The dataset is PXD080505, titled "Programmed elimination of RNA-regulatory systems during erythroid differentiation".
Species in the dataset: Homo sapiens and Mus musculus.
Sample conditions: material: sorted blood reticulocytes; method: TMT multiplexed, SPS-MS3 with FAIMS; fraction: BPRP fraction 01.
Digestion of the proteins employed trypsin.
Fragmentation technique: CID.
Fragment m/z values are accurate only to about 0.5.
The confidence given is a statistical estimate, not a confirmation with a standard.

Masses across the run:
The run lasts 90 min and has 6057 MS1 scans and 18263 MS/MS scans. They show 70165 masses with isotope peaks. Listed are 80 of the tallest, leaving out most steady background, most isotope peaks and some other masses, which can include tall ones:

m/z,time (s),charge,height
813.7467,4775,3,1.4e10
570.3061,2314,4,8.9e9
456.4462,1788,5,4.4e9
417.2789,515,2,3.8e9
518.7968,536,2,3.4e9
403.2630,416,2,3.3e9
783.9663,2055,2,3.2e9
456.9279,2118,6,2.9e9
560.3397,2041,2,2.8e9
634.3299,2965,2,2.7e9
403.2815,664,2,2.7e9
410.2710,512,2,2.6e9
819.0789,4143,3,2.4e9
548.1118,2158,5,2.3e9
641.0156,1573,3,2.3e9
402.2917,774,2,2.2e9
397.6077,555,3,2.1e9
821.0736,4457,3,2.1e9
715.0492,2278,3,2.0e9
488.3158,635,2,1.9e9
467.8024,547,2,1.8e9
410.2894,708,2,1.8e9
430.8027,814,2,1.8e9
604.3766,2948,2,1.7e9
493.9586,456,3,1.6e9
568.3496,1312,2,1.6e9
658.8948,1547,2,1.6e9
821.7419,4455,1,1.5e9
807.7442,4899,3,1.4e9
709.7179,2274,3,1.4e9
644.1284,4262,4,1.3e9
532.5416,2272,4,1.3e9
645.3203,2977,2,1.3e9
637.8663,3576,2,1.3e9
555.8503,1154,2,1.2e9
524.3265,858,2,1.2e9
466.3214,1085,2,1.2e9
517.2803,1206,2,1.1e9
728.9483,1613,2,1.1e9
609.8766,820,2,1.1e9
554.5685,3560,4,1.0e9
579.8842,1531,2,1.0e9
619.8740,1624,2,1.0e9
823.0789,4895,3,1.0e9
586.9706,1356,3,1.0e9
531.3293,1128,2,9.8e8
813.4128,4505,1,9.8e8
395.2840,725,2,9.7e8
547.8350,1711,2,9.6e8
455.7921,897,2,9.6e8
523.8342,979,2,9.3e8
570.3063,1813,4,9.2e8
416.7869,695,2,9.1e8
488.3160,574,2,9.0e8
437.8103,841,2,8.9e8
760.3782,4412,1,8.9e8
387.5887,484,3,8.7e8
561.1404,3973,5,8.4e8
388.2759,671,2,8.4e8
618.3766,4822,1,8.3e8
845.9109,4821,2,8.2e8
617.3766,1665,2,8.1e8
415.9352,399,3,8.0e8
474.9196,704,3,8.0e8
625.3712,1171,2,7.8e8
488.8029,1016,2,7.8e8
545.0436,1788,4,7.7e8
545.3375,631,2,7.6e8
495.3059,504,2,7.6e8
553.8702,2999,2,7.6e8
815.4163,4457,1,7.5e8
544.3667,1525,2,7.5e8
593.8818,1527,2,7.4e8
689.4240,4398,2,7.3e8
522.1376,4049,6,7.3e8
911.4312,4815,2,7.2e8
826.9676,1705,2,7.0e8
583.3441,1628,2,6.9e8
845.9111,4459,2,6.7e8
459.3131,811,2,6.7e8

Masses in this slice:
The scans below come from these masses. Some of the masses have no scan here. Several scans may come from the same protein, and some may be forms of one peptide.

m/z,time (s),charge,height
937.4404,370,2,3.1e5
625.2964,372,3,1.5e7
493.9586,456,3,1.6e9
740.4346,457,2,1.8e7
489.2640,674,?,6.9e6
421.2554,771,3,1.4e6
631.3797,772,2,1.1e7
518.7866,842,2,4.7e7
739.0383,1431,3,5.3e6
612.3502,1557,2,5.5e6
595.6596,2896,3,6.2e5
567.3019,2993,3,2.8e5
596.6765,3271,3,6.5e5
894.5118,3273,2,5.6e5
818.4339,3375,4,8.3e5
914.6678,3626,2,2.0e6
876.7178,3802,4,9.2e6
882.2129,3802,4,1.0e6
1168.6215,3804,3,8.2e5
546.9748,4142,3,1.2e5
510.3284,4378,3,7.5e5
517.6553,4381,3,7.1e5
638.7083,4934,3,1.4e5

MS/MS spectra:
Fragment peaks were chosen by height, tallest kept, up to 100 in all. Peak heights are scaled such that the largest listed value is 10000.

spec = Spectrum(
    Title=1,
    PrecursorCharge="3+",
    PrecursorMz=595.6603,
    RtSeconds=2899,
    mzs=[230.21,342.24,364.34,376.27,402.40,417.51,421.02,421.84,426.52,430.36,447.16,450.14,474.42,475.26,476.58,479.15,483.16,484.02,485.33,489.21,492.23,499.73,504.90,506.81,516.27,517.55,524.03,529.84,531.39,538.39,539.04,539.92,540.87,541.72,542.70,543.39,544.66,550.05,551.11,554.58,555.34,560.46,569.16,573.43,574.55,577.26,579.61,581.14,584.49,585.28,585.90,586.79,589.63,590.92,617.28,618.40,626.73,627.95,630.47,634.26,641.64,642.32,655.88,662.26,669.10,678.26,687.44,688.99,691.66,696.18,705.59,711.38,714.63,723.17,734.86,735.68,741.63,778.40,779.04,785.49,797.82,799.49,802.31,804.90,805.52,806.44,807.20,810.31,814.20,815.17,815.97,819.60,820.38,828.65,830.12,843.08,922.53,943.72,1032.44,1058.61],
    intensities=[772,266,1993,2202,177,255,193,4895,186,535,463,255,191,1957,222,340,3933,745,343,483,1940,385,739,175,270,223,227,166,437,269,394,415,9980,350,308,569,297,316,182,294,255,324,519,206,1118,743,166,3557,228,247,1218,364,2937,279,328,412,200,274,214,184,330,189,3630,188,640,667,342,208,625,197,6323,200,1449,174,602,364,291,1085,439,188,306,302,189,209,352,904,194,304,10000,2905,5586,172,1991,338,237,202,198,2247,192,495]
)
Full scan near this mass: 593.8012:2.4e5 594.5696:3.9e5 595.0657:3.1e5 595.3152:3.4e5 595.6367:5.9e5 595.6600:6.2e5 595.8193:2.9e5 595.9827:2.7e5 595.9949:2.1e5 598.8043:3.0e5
Annotated peaks: 376.27 y1, 475.26 y2, 364.34 y4^2+, 421.84 y5^2+, 627.95 y9^2+, 430.36 b2, 531.39 b3, 618.40 b4, 943.72 b7, 1058.61 b8, 655.88 b10^2+, 705.59 b11^2+, 589.63 prec-H2O^3+
Interpretation: [TMT6plex]-SLTSPLDDTEVK[TMT6plex] and a sodium ion in place of a proton (+21.982 Da), position not fixed by the fragments
Reliability: good

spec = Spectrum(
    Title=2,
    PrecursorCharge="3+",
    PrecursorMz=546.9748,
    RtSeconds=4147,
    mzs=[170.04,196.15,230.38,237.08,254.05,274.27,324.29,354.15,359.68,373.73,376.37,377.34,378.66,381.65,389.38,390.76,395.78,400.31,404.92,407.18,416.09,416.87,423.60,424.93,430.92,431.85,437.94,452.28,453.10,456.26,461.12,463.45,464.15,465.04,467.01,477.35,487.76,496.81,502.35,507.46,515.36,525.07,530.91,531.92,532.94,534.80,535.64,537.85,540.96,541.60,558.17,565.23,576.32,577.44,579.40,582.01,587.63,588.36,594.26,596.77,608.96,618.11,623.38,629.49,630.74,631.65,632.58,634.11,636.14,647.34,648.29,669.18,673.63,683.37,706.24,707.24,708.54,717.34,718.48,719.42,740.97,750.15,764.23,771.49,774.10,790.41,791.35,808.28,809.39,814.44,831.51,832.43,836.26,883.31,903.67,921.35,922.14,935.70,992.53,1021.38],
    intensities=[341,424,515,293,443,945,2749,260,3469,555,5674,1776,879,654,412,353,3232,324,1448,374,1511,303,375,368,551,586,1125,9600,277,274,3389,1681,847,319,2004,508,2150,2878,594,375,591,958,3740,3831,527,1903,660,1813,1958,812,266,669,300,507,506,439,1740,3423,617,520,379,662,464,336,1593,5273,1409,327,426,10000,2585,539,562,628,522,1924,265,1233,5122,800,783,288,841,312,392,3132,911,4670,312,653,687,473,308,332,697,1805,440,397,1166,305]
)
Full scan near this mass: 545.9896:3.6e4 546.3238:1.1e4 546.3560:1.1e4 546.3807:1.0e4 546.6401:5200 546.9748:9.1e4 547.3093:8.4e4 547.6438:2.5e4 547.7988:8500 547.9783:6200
Annotated peaks: 376.37 y1, 647.34 y4, 324.29 y4^2+, 718.48 y5, 359.68 y5^2+, 831.51 y6, 467.01 y7^2+, 502.35 y8^2+, 537.85 y9^2+, 631.65 y11^2+, 565.23 b3, 707.24 b5, 808.28 b6, 404.92 b6^2+, 921.35 b7, 461.12 b7^2+, 992.53 b8, 496.81 b8^2+, 525.07 b9^2+, 395.78 b6-H2O^2+, 452.28 b7-H2O^2+, 487.76 b8-H2O^2+, 416.09 y6^2+ or b2-H2O, 540.96 prec-H2O^3+, 648.29 y4 isotope, 719.42 y5 isotope, 809.39 b6 isotope, 832.43 y6 isotope
Interpretation: [TMT6plex]-FGMAATLAGT[Dehydrated]MK[TMT6plex]
Reliability: good

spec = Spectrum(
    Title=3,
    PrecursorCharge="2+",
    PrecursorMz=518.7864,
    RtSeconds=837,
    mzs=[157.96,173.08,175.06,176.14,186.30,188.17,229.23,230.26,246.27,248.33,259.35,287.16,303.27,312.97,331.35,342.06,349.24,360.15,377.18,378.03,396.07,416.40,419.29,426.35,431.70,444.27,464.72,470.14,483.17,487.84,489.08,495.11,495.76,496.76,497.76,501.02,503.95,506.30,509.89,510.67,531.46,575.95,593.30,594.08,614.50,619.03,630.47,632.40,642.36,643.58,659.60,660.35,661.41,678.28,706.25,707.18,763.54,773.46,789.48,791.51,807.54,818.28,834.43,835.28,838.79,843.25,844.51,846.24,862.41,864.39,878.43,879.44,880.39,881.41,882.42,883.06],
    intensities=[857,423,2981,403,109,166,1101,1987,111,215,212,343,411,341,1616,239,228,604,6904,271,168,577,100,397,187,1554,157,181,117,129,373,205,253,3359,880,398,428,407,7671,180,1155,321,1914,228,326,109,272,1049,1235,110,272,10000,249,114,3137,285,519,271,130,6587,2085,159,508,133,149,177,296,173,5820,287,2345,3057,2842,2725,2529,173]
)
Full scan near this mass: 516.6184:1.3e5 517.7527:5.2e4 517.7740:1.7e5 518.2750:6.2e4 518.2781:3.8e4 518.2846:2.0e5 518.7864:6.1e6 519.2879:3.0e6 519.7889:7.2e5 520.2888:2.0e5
Annotated peaks: 175.06 y1, 377.18 y3, 506.30 y4, 593.30 y5, 706.25 y6, 331.35 b1, 444.27 b2, 531.46 b3, 660.35 b4, 791.51 b5, 862.41 b6, 360.15 y3-NH3, 426.35 b2-H2O, 642.36 b4-H2O, 773.46 b5-H2O, 844.51 b6-H2O, 303.27 a1, 416.40 a2, 632.40 a4, 834.43 a6, 509.89 prec-H2O^2+, 378.03 y3 isotope, 661.41 b4 isotope, 707.18 y6 isotope
Interpretation: [TMT6plex]-TISEMAR
Reliability: firm

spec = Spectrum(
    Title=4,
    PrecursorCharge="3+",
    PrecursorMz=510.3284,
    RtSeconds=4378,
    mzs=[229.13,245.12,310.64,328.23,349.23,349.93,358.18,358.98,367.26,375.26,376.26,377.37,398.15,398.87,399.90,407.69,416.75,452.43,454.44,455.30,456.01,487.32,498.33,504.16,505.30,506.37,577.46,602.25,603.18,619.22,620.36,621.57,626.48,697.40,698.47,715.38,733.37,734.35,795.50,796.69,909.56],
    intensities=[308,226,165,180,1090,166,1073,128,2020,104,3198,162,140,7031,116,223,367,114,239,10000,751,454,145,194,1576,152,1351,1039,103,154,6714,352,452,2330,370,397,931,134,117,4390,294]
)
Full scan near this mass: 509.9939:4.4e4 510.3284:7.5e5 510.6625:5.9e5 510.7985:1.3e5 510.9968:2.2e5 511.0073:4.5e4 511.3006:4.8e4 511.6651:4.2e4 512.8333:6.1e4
Annotated peaks: 376.26 y1, 505.30 y2, 620.36 y3, 733.37 y4, 367.26 y4^2+, 416.75 y5^2+, 626.48 b4, 697.40 b5, 349.23 b5^2+, 796.69 b6, 398.87 b6^2+, 909.56 b7, 455.30 b7^2+, 577.46 b9^2+, 487.32 y2-H2O, 602.25 y3-H2O, 715.38 y4-H2O, 407.69 y5-H2O^2+, 358.18 y1-H2O or y4-H2O^2+, 377.37 y1 isotope, 506.37 y2 isotope, 603.18 y3-H2O isotope, 698.47 b5 isotope, 734.35 y4 isotope
Interpretation: [TMT6plex]-LVAIAVIDEK[TMT6plex]
Reliability: good

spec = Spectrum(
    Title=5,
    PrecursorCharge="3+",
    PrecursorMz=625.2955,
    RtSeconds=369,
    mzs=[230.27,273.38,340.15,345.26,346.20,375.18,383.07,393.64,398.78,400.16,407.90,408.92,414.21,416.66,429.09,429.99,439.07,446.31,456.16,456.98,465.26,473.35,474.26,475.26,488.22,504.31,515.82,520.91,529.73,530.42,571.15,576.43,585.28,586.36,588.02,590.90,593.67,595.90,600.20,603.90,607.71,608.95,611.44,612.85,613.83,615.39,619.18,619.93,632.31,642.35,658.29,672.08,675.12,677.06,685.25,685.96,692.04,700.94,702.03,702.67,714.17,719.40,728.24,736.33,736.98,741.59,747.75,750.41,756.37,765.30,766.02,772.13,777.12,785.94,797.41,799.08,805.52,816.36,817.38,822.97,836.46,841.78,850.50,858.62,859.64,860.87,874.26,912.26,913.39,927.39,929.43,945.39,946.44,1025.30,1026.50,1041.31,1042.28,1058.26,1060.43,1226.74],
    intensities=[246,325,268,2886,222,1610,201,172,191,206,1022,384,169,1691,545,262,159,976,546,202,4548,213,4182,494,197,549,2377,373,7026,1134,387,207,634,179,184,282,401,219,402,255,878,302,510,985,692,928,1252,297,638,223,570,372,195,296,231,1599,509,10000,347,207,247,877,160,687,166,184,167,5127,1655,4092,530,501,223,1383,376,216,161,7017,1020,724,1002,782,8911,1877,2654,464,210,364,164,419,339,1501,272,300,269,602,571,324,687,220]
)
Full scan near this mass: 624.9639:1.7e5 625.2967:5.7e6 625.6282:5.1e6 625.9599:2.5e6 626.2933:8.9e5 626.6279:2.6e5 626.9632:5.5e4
Annotated peaks: 375.18 y3, 504.31 y4, 632.31 y5, 719.40 y6, 816.36 y7, 945.39 y8, 473.35 y8^2+, 1060.43 y9, 700.94 y12^2+, 765.30 y13^2+, 345.26 b1, 474.26 b2, 658.29 b4, 407.90 b5^2+, 929.43 b6, 465.26 b6^2+, 529.73 b7^2+, 685.96 b10^2+, 750.41 b11^2+, 785.94 b12^2+, 850.50 b13^2+, 756.37 y13-H2O^2+, 797.41 b5-NH3, 612.85 b9-H2O^2+, 446.31 a2, 619.18 prec-H2O^3+, 475.26 b2 isotope, 817.38 y7 isotope, 946.44 y8 isotope
Interpretation: [TMT6plex]-DEPSRDEPSQEAER
Reliability: firm

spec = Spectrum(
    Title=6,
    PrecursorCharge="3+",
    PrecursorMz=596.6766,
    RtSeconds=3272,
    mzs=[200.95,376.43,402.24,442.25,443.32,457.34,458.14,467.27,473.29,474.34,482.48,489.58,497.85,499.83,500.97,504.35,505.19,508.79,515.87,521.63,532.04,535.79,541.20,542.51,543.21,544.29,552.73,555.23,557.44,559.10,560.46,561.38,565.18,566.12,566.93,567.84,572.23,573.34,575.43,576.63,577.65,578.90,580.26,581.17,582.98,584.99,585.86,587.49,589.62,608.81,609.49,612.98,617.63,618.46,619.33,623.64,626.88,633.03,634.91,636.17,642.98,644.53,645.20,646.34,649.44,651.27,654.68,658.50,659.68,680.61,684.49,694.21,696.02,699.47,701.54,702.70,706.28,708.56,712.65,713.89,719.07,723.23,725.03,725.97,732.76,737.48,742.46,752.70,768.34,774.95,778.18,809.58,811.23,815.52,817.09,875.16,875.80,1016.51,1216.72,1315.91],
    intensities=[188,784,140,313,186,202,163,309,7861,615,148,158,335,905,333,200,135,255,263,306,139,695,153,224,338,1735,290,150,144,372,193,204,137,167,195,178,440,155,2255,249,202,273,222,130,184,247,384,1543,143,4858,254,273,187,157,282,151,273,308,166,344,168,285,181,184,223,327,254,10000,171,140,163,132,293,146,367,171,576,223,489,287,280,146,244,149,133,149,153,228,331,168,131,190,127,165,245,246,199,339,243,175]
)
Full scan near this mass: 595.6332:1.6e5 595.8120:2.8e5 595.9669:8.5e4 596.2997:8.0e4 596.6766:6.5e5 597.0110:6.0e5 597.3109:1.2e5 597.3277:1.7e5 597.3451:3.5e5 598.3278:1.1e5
Annotated peaks: 376.43 y1, 473.29 y2, 572.23 y3, 701.54 y4, 442.25 b2, 644.53 b4, 1016.51 b8, 508.79 b8^2+, 544.29 b9^2+, 1216.72 b10, 608.81 b10^2+, 658.50 b11^2+, 499.83 b8-H2O^2+, 474.34 y2 isotope, 573.34 y3 isotope, 702.70 y4 isotope
Interpretation: [TMT6plex]-LVDSDGSLAEVPK[TMT6plex]
Reliability: firm

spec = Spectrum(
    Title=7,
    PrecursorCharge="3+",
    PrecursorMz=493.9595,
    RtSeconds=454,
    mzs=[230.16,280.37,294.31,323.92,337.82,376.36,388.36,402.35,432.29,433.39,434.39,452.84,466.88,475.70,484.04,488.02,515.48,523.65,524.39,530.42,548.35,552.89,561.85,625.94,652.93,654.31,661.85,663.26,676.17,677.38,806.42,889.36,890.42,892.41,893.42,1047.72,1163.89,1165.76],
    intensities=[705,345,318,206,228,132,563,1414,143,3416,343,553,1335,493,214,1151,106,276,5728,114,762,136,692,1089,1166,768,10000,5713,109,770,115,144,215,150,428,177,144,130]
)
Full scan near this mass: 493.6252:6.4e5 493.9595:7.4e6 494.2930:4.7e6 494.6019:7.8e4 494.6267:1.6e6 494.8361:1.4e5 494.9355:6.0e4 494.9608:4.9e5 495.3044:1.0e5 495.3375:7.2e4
Annotated peaks: 433.39 y2, 548.35 y3, 677.38 y4, 806.42 y5, 893.42 y6, 294.31 b1^2+, 337.82 b2^2+, 402.35 b3^2+, 466.88 b4^2+, 524.39 b5^2+, 488.02 prec-H2O^3+, 434.39 y2 isotope
Interpretation: [TMT6plex]-K[TMT6plex]SEEDGK[TMT6plex]
Reliability: firm

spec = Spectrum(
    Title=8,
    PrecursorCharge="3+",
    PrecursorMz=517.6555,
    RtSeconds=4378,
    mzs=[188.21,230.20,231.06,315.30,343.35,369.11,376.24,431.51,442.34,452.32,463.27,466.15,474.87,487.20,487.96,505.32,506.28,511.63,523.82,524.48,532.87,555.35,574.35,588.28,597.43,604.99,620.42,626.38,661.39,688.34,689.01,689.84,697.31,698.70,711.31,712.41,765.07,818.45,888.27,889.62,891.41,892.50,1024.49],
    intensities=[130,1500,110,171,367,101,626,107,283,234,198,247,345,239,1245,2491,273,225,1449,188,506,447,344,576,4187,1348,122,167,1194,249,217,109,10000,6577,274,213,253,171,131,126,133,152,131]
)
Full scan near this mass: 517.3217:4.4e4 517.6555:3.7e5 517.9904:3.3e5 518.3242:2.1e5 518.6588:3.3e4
Annotated peaks: nothing assigned
Interpretation: unknown

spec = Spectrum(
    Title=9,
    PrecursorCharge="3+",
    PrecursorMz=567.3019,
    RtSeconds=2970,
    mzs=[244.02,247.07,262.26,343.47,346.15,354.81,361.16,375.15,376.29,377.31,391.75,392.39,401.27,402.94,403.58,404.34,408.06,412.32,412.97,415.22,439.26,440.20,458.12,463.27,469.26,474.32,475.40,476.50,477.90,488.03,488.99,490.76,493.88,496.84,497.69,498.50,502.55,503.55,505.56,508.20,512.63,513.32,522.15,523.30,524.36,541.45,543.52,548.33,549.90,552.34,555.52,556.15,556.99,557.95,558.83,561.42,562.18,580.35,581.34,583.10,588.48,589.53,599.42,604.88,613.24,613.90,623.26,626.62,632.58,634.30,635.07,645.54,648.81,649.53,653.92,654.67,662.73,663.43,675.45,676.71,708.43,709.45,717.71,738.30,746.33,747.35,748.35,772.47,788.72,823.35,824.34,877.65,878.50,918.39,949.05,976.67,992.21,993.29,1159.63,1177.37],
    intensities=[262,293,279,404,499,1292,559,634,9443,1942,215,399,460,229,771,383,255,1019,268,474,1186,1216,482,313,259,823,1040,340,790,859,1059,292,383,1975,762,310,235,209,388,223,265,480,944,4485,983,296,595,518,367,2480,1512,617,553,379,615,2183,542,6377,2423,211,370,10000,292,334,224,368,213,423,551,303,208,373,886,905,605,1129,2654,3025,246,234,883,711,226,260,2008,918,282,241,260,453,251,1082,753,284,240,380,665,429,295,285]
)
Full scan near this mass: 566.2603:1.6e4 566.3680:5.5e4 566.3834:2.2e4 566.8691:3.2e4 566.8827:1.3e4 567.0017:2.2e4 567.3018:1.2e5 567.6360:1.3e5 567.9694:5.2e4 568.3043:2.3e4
Annotated peaks: 376.29 y1, 523.30 y2, 580.35 y3, 708.43 y4, 354.81 y4^2+, 823.35 y5, 412.32 y5^2+, 361.16 b1, 474.32 b2, 746.33 b5, 877.65 b6, 439.26 b6^2+, 496.84 b7^2+, 589.53 b9^2+, 662.73 b10^2+, 488.03 b7-H2O^2+, 377.31 y1 isotope, 524.36 y2 isotope, 581.34 y3 isotope, 747.35 b5 isotope, 824.34 y5 isotope, 878.50 b6 isotope
Interpretation: [TMT6plex]-MLSANMDQGFK[TMT6plex]
Reliability: firm

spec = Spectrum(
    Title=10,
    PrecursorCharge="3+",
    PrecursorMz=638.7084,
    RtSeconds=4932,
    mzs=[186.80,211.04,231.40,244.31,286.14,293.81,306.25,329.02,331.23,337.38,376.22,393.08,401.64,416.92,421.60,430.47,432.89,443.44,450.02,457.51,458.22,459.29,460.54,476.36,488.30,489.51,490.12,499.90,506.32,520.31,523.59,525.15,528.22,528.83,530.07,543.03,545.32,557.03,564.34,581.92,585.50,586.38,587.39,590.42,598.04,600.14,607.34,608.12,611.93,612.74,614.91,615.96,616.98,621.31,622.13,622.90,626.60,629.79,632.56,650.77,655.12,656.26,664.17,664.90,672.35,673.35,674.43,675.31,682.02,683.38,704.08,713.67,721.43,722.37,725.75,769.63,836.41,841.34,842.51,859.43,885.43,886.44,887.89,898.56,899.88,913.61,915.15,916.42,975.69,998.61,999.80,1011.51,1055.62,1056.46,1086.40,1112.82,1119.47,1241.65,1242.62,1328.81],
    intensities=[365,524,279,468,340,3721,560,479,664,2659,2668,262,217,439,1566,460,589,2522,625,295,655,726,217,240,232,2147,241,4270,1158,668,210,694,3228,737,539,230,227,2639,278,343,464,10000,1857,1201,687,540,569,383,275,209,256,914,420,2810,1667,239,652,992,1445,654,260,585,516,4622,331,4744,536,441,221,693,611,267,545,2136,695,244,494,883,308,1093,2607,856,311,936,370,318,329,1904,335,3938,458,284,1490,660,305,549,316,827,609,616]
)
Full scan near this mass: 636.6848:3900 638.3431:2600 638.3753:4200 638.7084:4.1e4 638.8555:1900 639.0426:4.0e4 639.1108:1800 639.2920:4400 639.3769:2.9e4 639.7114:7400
Annotated peaks: 376.22 y1, 586.38 y3, 293.81 y3^2+, 673.35 y4, 337.38 y4^2+, 859.43 y6, 916.42 y7, 476.36 b2, 722.37 b4, 885.43 b5, 443.44 b5^2+, 998.61 b6, 499.90 b6^2+, 1055.62 b7, 528.22 b7^2+, 557.03 b8^2+, 1241.65 b9, 621.31 b9^2+, 664.90 b10^2+, 506.32 y8-H2O^2+, 458.22 b2-H2O, 632.56 prec-H2O^3+, 587.39 y3 isotope, 674.43 y4 isotope, 886.44 b5 isotope, 999.80 b6 isotope, 1056.46 b7 isotope, 1242.62 b9 isotope
Interpretation: [TMT6plex]-VFFVYIGGESPLK[TMT6plex]
Reliability: firm

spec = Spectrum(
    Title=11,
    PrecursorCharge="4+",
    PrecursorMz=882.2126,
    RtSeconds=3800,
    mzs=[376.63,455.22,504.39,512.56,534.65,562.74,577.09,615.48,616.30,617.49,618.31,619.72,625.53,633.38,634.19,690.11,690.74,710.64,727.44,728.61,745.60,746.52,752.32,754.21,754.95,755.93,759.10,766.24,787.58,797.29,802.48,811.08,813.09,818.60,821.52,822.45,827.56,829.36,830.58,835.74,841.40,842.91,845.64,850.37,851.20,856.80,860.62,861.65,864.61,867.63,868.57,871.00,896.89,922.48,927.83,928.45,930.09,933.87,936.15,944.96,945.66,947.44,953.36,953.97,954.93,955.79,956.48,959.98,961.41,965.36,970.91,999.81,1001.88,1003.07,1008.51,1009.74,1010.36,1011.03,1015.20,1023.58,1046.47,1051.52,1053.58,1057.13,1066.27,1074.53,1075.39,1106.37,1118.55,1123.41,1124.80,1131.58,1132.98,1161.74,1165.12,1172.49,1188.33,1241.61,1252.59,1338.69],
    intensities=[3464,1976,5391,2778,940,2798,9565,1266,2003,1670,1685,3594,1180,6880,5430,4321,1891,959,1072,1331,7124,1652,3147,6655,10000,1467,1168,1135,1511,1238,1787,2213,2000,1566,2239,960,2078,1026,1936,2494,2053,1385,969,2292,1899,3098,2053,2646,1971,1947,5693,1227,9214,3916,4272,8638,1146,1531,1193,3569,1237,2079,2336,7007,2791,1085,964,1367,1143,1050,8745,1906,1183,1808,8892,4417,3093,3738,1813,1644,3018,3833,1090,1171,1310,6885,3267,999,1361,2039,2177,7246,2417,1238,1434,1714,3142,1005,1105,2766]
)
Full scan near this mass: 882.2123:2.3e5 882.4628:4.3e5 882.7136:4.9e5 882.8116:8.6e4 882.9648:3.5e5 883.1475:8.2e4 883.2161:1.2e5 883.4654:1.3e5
Annotated peaks: nothing assigned
Interpretation: unknown

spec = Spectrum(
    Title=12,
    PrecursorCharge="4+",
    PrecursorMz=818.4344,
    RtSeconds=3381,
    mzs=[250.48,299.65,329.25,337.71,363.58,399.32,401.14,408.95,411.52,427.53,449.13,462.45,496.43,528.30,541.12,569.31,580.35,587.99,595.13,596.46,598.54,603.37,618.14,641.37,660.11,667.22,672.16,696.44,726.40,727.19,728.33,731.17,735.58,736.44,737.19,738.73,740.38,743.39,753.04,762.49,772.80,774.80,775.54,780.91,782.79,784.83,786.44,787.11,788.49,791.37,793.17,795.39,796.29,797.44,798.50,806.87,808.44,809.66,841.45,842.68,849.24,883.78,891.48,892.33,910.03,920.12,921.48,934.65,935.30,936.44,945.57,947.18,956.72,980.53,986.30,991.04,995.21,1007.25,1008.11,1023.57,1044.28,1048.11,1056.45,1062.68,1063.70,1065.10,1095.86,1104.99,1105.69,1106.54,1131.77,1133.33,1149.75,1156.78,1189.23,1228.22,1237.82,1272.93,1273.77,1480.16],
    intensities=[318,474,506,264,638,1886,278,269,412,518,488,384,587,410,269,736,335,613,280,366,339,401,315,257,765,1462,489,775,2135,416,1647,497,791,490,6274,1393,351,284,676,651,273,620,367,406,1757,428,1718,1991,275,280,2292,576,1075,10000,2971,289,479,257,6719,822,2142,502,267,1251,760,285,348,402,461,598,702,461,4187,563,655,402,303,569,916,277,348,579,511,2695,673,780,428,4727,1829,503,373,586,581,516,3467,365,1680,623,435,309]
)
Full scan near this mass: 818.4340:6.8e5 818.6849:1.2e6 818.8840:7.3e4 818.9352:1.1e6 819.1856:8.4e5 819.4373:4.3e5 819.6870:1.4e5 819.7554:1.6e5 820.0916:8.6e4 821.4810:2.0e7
Annotated peaks: 728.33 y14^2+, 841.45 y16^2+, 892.33 y17^2+, 956.72 y18^2+, 1104.99 y21^2+, 737.19 y21^3+, 1189.23 y23^2+, 1237.82 y24^2+, 849.24 y25^3+, 726.40 b5, 797.44 b6, 399.32 b6^2+, 1062.68 b9, 793.17 y15^2+ or y23^3+, 798.50 b6 isotope, 1063.70 b9 isotope
Interpretation: [TMT6plex]-TAPVQAPPAPVTETPEPAMPSGVYRPPGAR
Reliability: firm

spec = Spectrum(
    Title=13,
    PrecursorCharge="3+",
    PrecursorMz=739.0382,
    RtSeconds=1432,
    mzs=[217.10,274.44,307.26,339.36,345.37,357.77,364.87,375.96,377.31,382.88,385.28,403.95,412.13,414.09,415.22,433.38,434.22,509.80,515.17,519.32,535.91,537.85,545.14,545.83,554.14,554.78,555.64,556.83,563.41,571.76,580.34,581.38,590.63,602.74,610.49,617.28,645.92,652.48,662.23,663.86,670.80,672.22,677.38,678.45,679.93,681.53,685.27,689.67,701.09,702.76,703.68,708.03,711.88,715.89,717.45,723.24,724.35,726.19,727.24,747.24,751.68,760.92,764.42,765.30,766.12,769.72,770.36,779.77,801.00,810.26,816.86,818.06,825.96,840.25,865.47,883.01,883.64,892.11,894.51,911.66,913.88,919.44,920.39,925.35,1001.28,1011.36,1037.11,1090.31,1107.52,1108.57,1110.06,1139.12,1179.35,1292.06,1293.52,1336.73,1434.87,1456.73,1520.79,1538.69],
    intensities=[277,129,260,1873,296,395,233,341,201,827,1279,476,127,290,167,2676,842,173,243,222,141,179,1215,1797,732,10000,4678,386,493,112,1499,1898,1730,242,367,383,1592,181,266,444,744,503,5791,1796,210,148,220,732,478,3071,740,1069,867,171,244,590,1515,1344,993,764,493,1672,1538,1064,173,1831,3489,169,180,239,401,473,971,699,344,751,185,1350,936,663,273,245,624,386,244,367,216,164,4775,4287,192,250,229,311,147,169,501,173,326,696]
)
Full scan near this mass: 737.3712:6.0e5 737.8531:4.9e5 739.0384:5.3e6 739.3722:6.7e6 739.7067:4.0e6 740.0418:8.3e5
Annotated peaks: 433.38 y2, 217.10 y2^2+, 580.34 y3, 677.38 y4, 339.36 y4^2+, 764.42 y5, 382.88 y5^2+, 1011.36 y7, 1108.57 y8, 825.96 y14^2+, 894.51 y15^2+, 723.24 b8, 1107.52 b12, 602.74 b13^2+, 726.19 b15^2+, 1538.69 b16, 769.72 b16^2+, 892.11 b18^2+, 920.39 b19^2+, 563.41 y3-NH3, 645.92 y10-H2O^2+, 760.92 b16-H2O^2+, 590.63 y9^2+ or y15-H2O^3+, 434.22 y2 isotope, 678.45 y4 isotope
Interpretation: VASVAHSAPSEAPSC[Carbamidomethyl]SPFGK[TMT6plex]
Reliability: firm

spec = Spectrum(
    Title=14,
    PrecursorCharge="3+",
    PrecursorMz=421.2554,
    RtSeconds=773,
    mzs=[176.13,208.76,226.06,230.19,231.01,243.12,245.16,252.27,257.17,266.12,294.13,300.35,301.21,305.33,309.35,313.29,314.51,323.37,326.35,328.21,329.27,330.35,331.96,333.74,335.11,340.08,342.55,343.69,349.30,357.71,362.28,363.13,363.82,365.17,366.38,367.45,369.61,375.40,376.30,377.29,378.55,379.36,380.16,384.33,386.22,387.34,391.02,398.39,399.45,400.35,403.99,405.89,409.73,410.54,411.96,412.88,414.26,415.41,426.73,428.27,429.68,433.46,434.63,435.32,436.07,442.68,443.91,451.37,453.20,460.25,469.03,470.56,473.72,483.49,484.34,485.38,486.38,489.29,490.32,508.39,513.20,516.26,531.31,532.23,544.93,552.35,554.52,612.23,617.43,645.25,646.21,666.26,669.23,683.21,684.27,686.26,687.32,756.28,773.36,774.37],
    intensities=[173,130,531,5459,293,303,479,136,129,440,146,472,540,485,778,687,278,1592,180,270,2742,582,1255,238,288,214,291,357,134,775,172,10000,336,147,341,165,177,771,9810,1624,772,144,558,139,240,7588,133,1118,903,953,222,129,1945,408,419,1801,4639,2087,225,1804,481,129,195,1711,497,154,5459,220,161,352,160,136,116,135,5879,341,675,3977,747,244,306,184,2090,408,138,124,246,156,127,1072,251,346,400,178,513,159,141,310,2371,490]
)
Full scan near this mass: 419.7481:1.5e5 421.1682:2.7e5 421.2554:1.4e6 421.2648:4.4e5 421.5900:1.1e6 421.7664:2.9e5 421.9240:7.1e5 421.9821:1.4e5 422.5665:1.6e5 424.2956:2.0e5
Annotated peaks: 376.30 y1, 489.29 y2, 460.25 b2, 531.31 b3, 645.25 b4, 323.37 b4^2+, 773.36 b5, 387.34 b5^2+, 443.91 b6^2+, 377.29 y1 isotope, 490.32 y2 isotope, 532.23 b3 isotope, 646.21 b4 isotope, 774.37 b5 isotope
Interpretation: [TMT6plex]-ETANQLK[TMT6plex]
Reliability: good

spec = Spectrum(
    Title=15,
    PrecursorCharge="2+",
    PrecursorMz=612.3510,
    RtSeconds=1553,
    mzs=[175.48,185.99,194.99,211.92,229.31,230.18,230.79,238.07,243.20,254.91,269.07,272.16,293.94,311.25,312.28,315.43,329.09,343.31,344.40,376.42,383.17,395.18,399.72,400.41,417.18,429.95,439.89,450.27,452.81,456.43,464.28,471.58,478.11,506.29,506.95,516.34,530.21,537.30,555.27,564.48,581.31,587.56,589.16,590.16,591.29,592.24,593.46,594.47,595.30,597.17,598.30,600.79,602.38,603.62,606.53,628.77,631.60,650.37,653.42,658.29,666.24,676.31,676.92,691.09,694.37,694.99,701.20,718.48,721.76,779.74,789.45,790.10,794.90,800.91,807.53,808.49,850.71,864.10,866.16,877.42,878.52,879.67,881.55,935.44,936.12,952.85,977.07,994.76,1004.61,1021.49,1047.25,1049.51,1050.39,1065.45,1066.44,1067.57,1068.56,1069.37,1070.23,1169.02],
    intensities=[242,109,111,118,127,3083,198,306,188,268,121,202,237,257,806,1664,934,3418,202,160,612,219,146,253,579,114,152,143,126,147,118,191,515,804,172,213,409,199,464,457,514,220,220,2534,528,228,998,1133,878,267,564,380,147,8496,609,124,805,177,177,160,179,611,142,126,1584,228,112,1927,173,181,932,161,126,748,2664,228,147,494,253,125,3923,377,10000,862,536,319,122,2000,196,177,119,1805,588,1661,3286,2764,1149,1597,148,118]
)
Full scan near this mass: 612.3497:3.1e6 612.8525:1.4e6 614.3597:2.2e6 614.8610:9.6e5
Annotated peaks: 417.18 y4, 530.21 y5, 631.60 y6, 718.48 y7, 881.55 y8, 343.31 b1, 506.29 b2, 593.46 b3, 694.37 b4, 807.53 b5, 878.52 b6, 935.44 b7, 1049.51 b8, 272.16 y2-NH3, 329.09 y3-NH3, 676.31 b4-H2O, 789.45 b5-H2O, 315.43 a1, 603.62 prec-H2O^2+, 808.49 b5 isotope, 879.67 b6 isotope, 1050.39 b8 isotope
Interpretation: [TMT6plex]-IYSTLAGNR
Reliability: firm

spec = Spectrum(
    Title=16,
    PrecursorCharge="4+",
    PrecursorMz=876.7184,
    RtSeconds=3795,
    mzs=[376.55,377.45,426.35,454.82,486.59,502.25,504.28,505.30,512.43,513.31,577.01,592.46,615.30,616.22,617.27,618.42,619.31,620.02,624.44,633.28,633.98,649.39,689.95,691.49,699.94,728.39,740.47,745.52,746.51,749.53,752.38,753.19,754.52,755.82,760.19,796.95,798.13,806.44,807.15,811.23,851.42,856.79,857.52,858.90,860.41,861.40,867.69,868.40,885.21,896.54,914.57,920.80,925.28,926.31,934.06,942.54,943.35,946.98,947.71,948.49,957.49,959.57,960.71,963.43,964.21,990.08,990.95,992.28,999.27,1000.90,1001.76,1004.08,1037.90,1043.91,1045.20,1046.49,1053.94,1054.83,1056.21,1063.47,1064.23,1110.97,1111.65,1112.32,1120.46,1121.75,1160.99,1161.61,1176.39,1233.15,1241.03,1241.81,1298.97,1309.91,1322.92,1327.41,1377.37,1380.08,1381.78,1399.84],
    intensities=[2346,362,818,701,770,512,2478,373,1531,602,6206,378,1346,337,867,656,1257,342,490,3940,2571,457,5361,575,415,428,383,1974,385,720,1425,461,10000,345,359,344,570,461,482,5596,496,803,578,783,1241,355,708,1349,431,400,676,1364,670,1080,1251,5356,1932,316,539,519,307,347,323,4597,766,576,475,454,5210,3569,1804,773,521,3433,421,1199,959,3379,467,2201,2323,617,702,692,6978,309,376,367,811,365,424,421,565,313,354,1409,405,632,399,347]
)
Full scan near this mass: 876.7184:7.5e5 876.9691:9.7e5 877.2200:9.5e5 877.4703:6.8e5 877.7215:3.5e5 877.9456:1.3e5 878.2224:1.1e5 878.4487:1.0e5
Annotated peaks: 504.28 y2, 617.27 y3, 745.52 y4, 860.41 y5, 959.57 y6, 1046.49 y7, 942.54 y15^2+, 999.27 y16^2+, 1063.47 y17^2+, 1120.46 y18^2+, 1176.39 y19^2+, 1327.41 y22^2+, 502.25 b3, 615.30 b4, 752.38 b5, 851.42 b6, 426.35 b6^2+, 512.43 b8^2+, 577.01 b9^2+, 633.28 b10^2+, 689.95 b11^2+, 754.52 b12^2+, 811.23 b13^2+, 868.40 b14^2+, 896.54 b15^2+, 1004.08 b17^2+, 1053.94 b18^2+, 920.80 b24^3+, 963.43 b25^3+, 1000.90 b26^3+, 376.55 b5^2+ or y1, 505.30 y2 isotope, 616.22 b4 isotope, 746.51 y4 isotope, 753.19 b5 isotope, 861.40 y5 isotope
Interpretation: [TMT6plex]-QGSLHVGDEILEINGTNVTNHSVDQLQK[TMT6plex]
Reliability: firm

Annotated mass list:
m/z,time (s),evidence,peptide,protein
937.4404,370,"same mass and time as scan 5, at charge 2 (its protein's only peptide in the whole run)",[TMT6plex]-DEPSRDEPSQEAER,Gemin5 (rests on one peptide)
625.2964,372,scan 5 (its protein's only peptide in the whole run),[TMT6plex]-DEPSRDEPSQEAER,Gemin5 (rests on one peptide)
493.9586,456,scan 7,[TMT6plex]-K[TMT6plex]SEEDGK[TMT6plex],Mpp1
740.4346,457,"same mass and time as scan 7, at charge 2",[TMT6plex]-K[TMT6plex]SEEDGK[TMT6plex],Mpp1
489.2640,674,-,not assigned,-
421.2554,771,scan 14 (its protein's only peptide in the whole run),[TMT6plex]-ETANQLK[TMT6plex],Scarb2 (rests on one peptide)
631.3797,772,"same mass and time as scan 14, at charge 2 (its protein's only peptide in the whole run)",[TMT6plex]-ETANQLK[TMT6plex],Scarb2 (rests on one peptide)
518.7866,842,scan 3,[TMT6plex]-TISEMAR,Steap3
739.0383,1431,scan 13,VASVAHSAPSEAPSC[Carbamidomethyl]SPFGK[TMT6plex],Mpp1
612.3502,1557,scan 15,[TMT6plex]-IYSTLAGNR,Slc25a13
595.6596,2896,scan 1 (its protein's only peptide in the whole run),"[TMT6plex]-SLTSPLDDTEVK[TMT6plex] and a sodium ion in place of a proton (+21.982 Da), position not fixed by the fragments",Vapb (rests on one peptide)
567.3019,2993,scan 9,[TMT6plex]-MLSANMDQGFK[TMT6plex],Acadvl
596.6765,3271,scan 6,[TMT6plex]-LVDSDGSLAEVPK[TMT6plex],Steap3
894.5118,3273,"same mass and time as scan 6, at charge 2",[TMT6plex]-LVDSDGSLAEVPK[TMT6plex],Steap3
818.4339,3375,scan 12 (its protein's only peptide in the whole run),[TMT6plex]-TAPVQAPPAPVTETPEPAMPSGVYRPPGAR,a variant or close relative of Cdv3 (rests on one peptide)
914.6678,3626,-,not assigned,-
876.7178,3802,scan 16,[TMT6plex]-QGSLHVGDEILEINGTNVTNHSVDQLQK[TMT6plex],Mpp1
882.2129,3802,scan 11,not assigned,-
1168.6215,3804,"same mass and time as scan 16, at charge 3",[TMT6plex]-QGSLHVGDEILEINGTNVTNHSVDQLQK[TMT6plex],Mpp1
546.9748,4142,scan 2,[TMT6plex]-FGMAATLAGT[Dehydrated]MK[TMT6plex],Acadvl
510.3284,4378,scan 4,[TMT6plex]-LVAIAVIDEK[TMT6plex],Tmx3
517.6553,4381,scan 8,not assigned,-
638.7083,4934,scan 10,[TMT6plex]-VFFVYIGGESPLK[TMT6plex],Tmx3

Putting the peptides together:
- Scans 2 and 9: 2 peptides of Very long-chain specific acyl-CoA dehydrogenase, mitochondrial (Acadvl, P50544). These scans cover residues 343-354 and 400-410 of its 656 residues.
- Scans 3 and 6: 2 peptides of Metalloreductase STEAP3 (Steap3, Q8CI59). These scans cover residues 14-26 and 177-183 of its 488 residues.
- Scans 4 and 10: 2 peptides of Protein disulfide-isomerase TMX3 (Tmx3, Q8BXZ1). These scans cover residues 155-167 and 251-260 of its 456 residues.
- Scans 7, 13 and 16: 3 peptides of 55 kDa erythrocyte membrane protein (Mpp1, P70290). These scans cover residues 108-135, 228-247 and 323-329 of its 466 residues.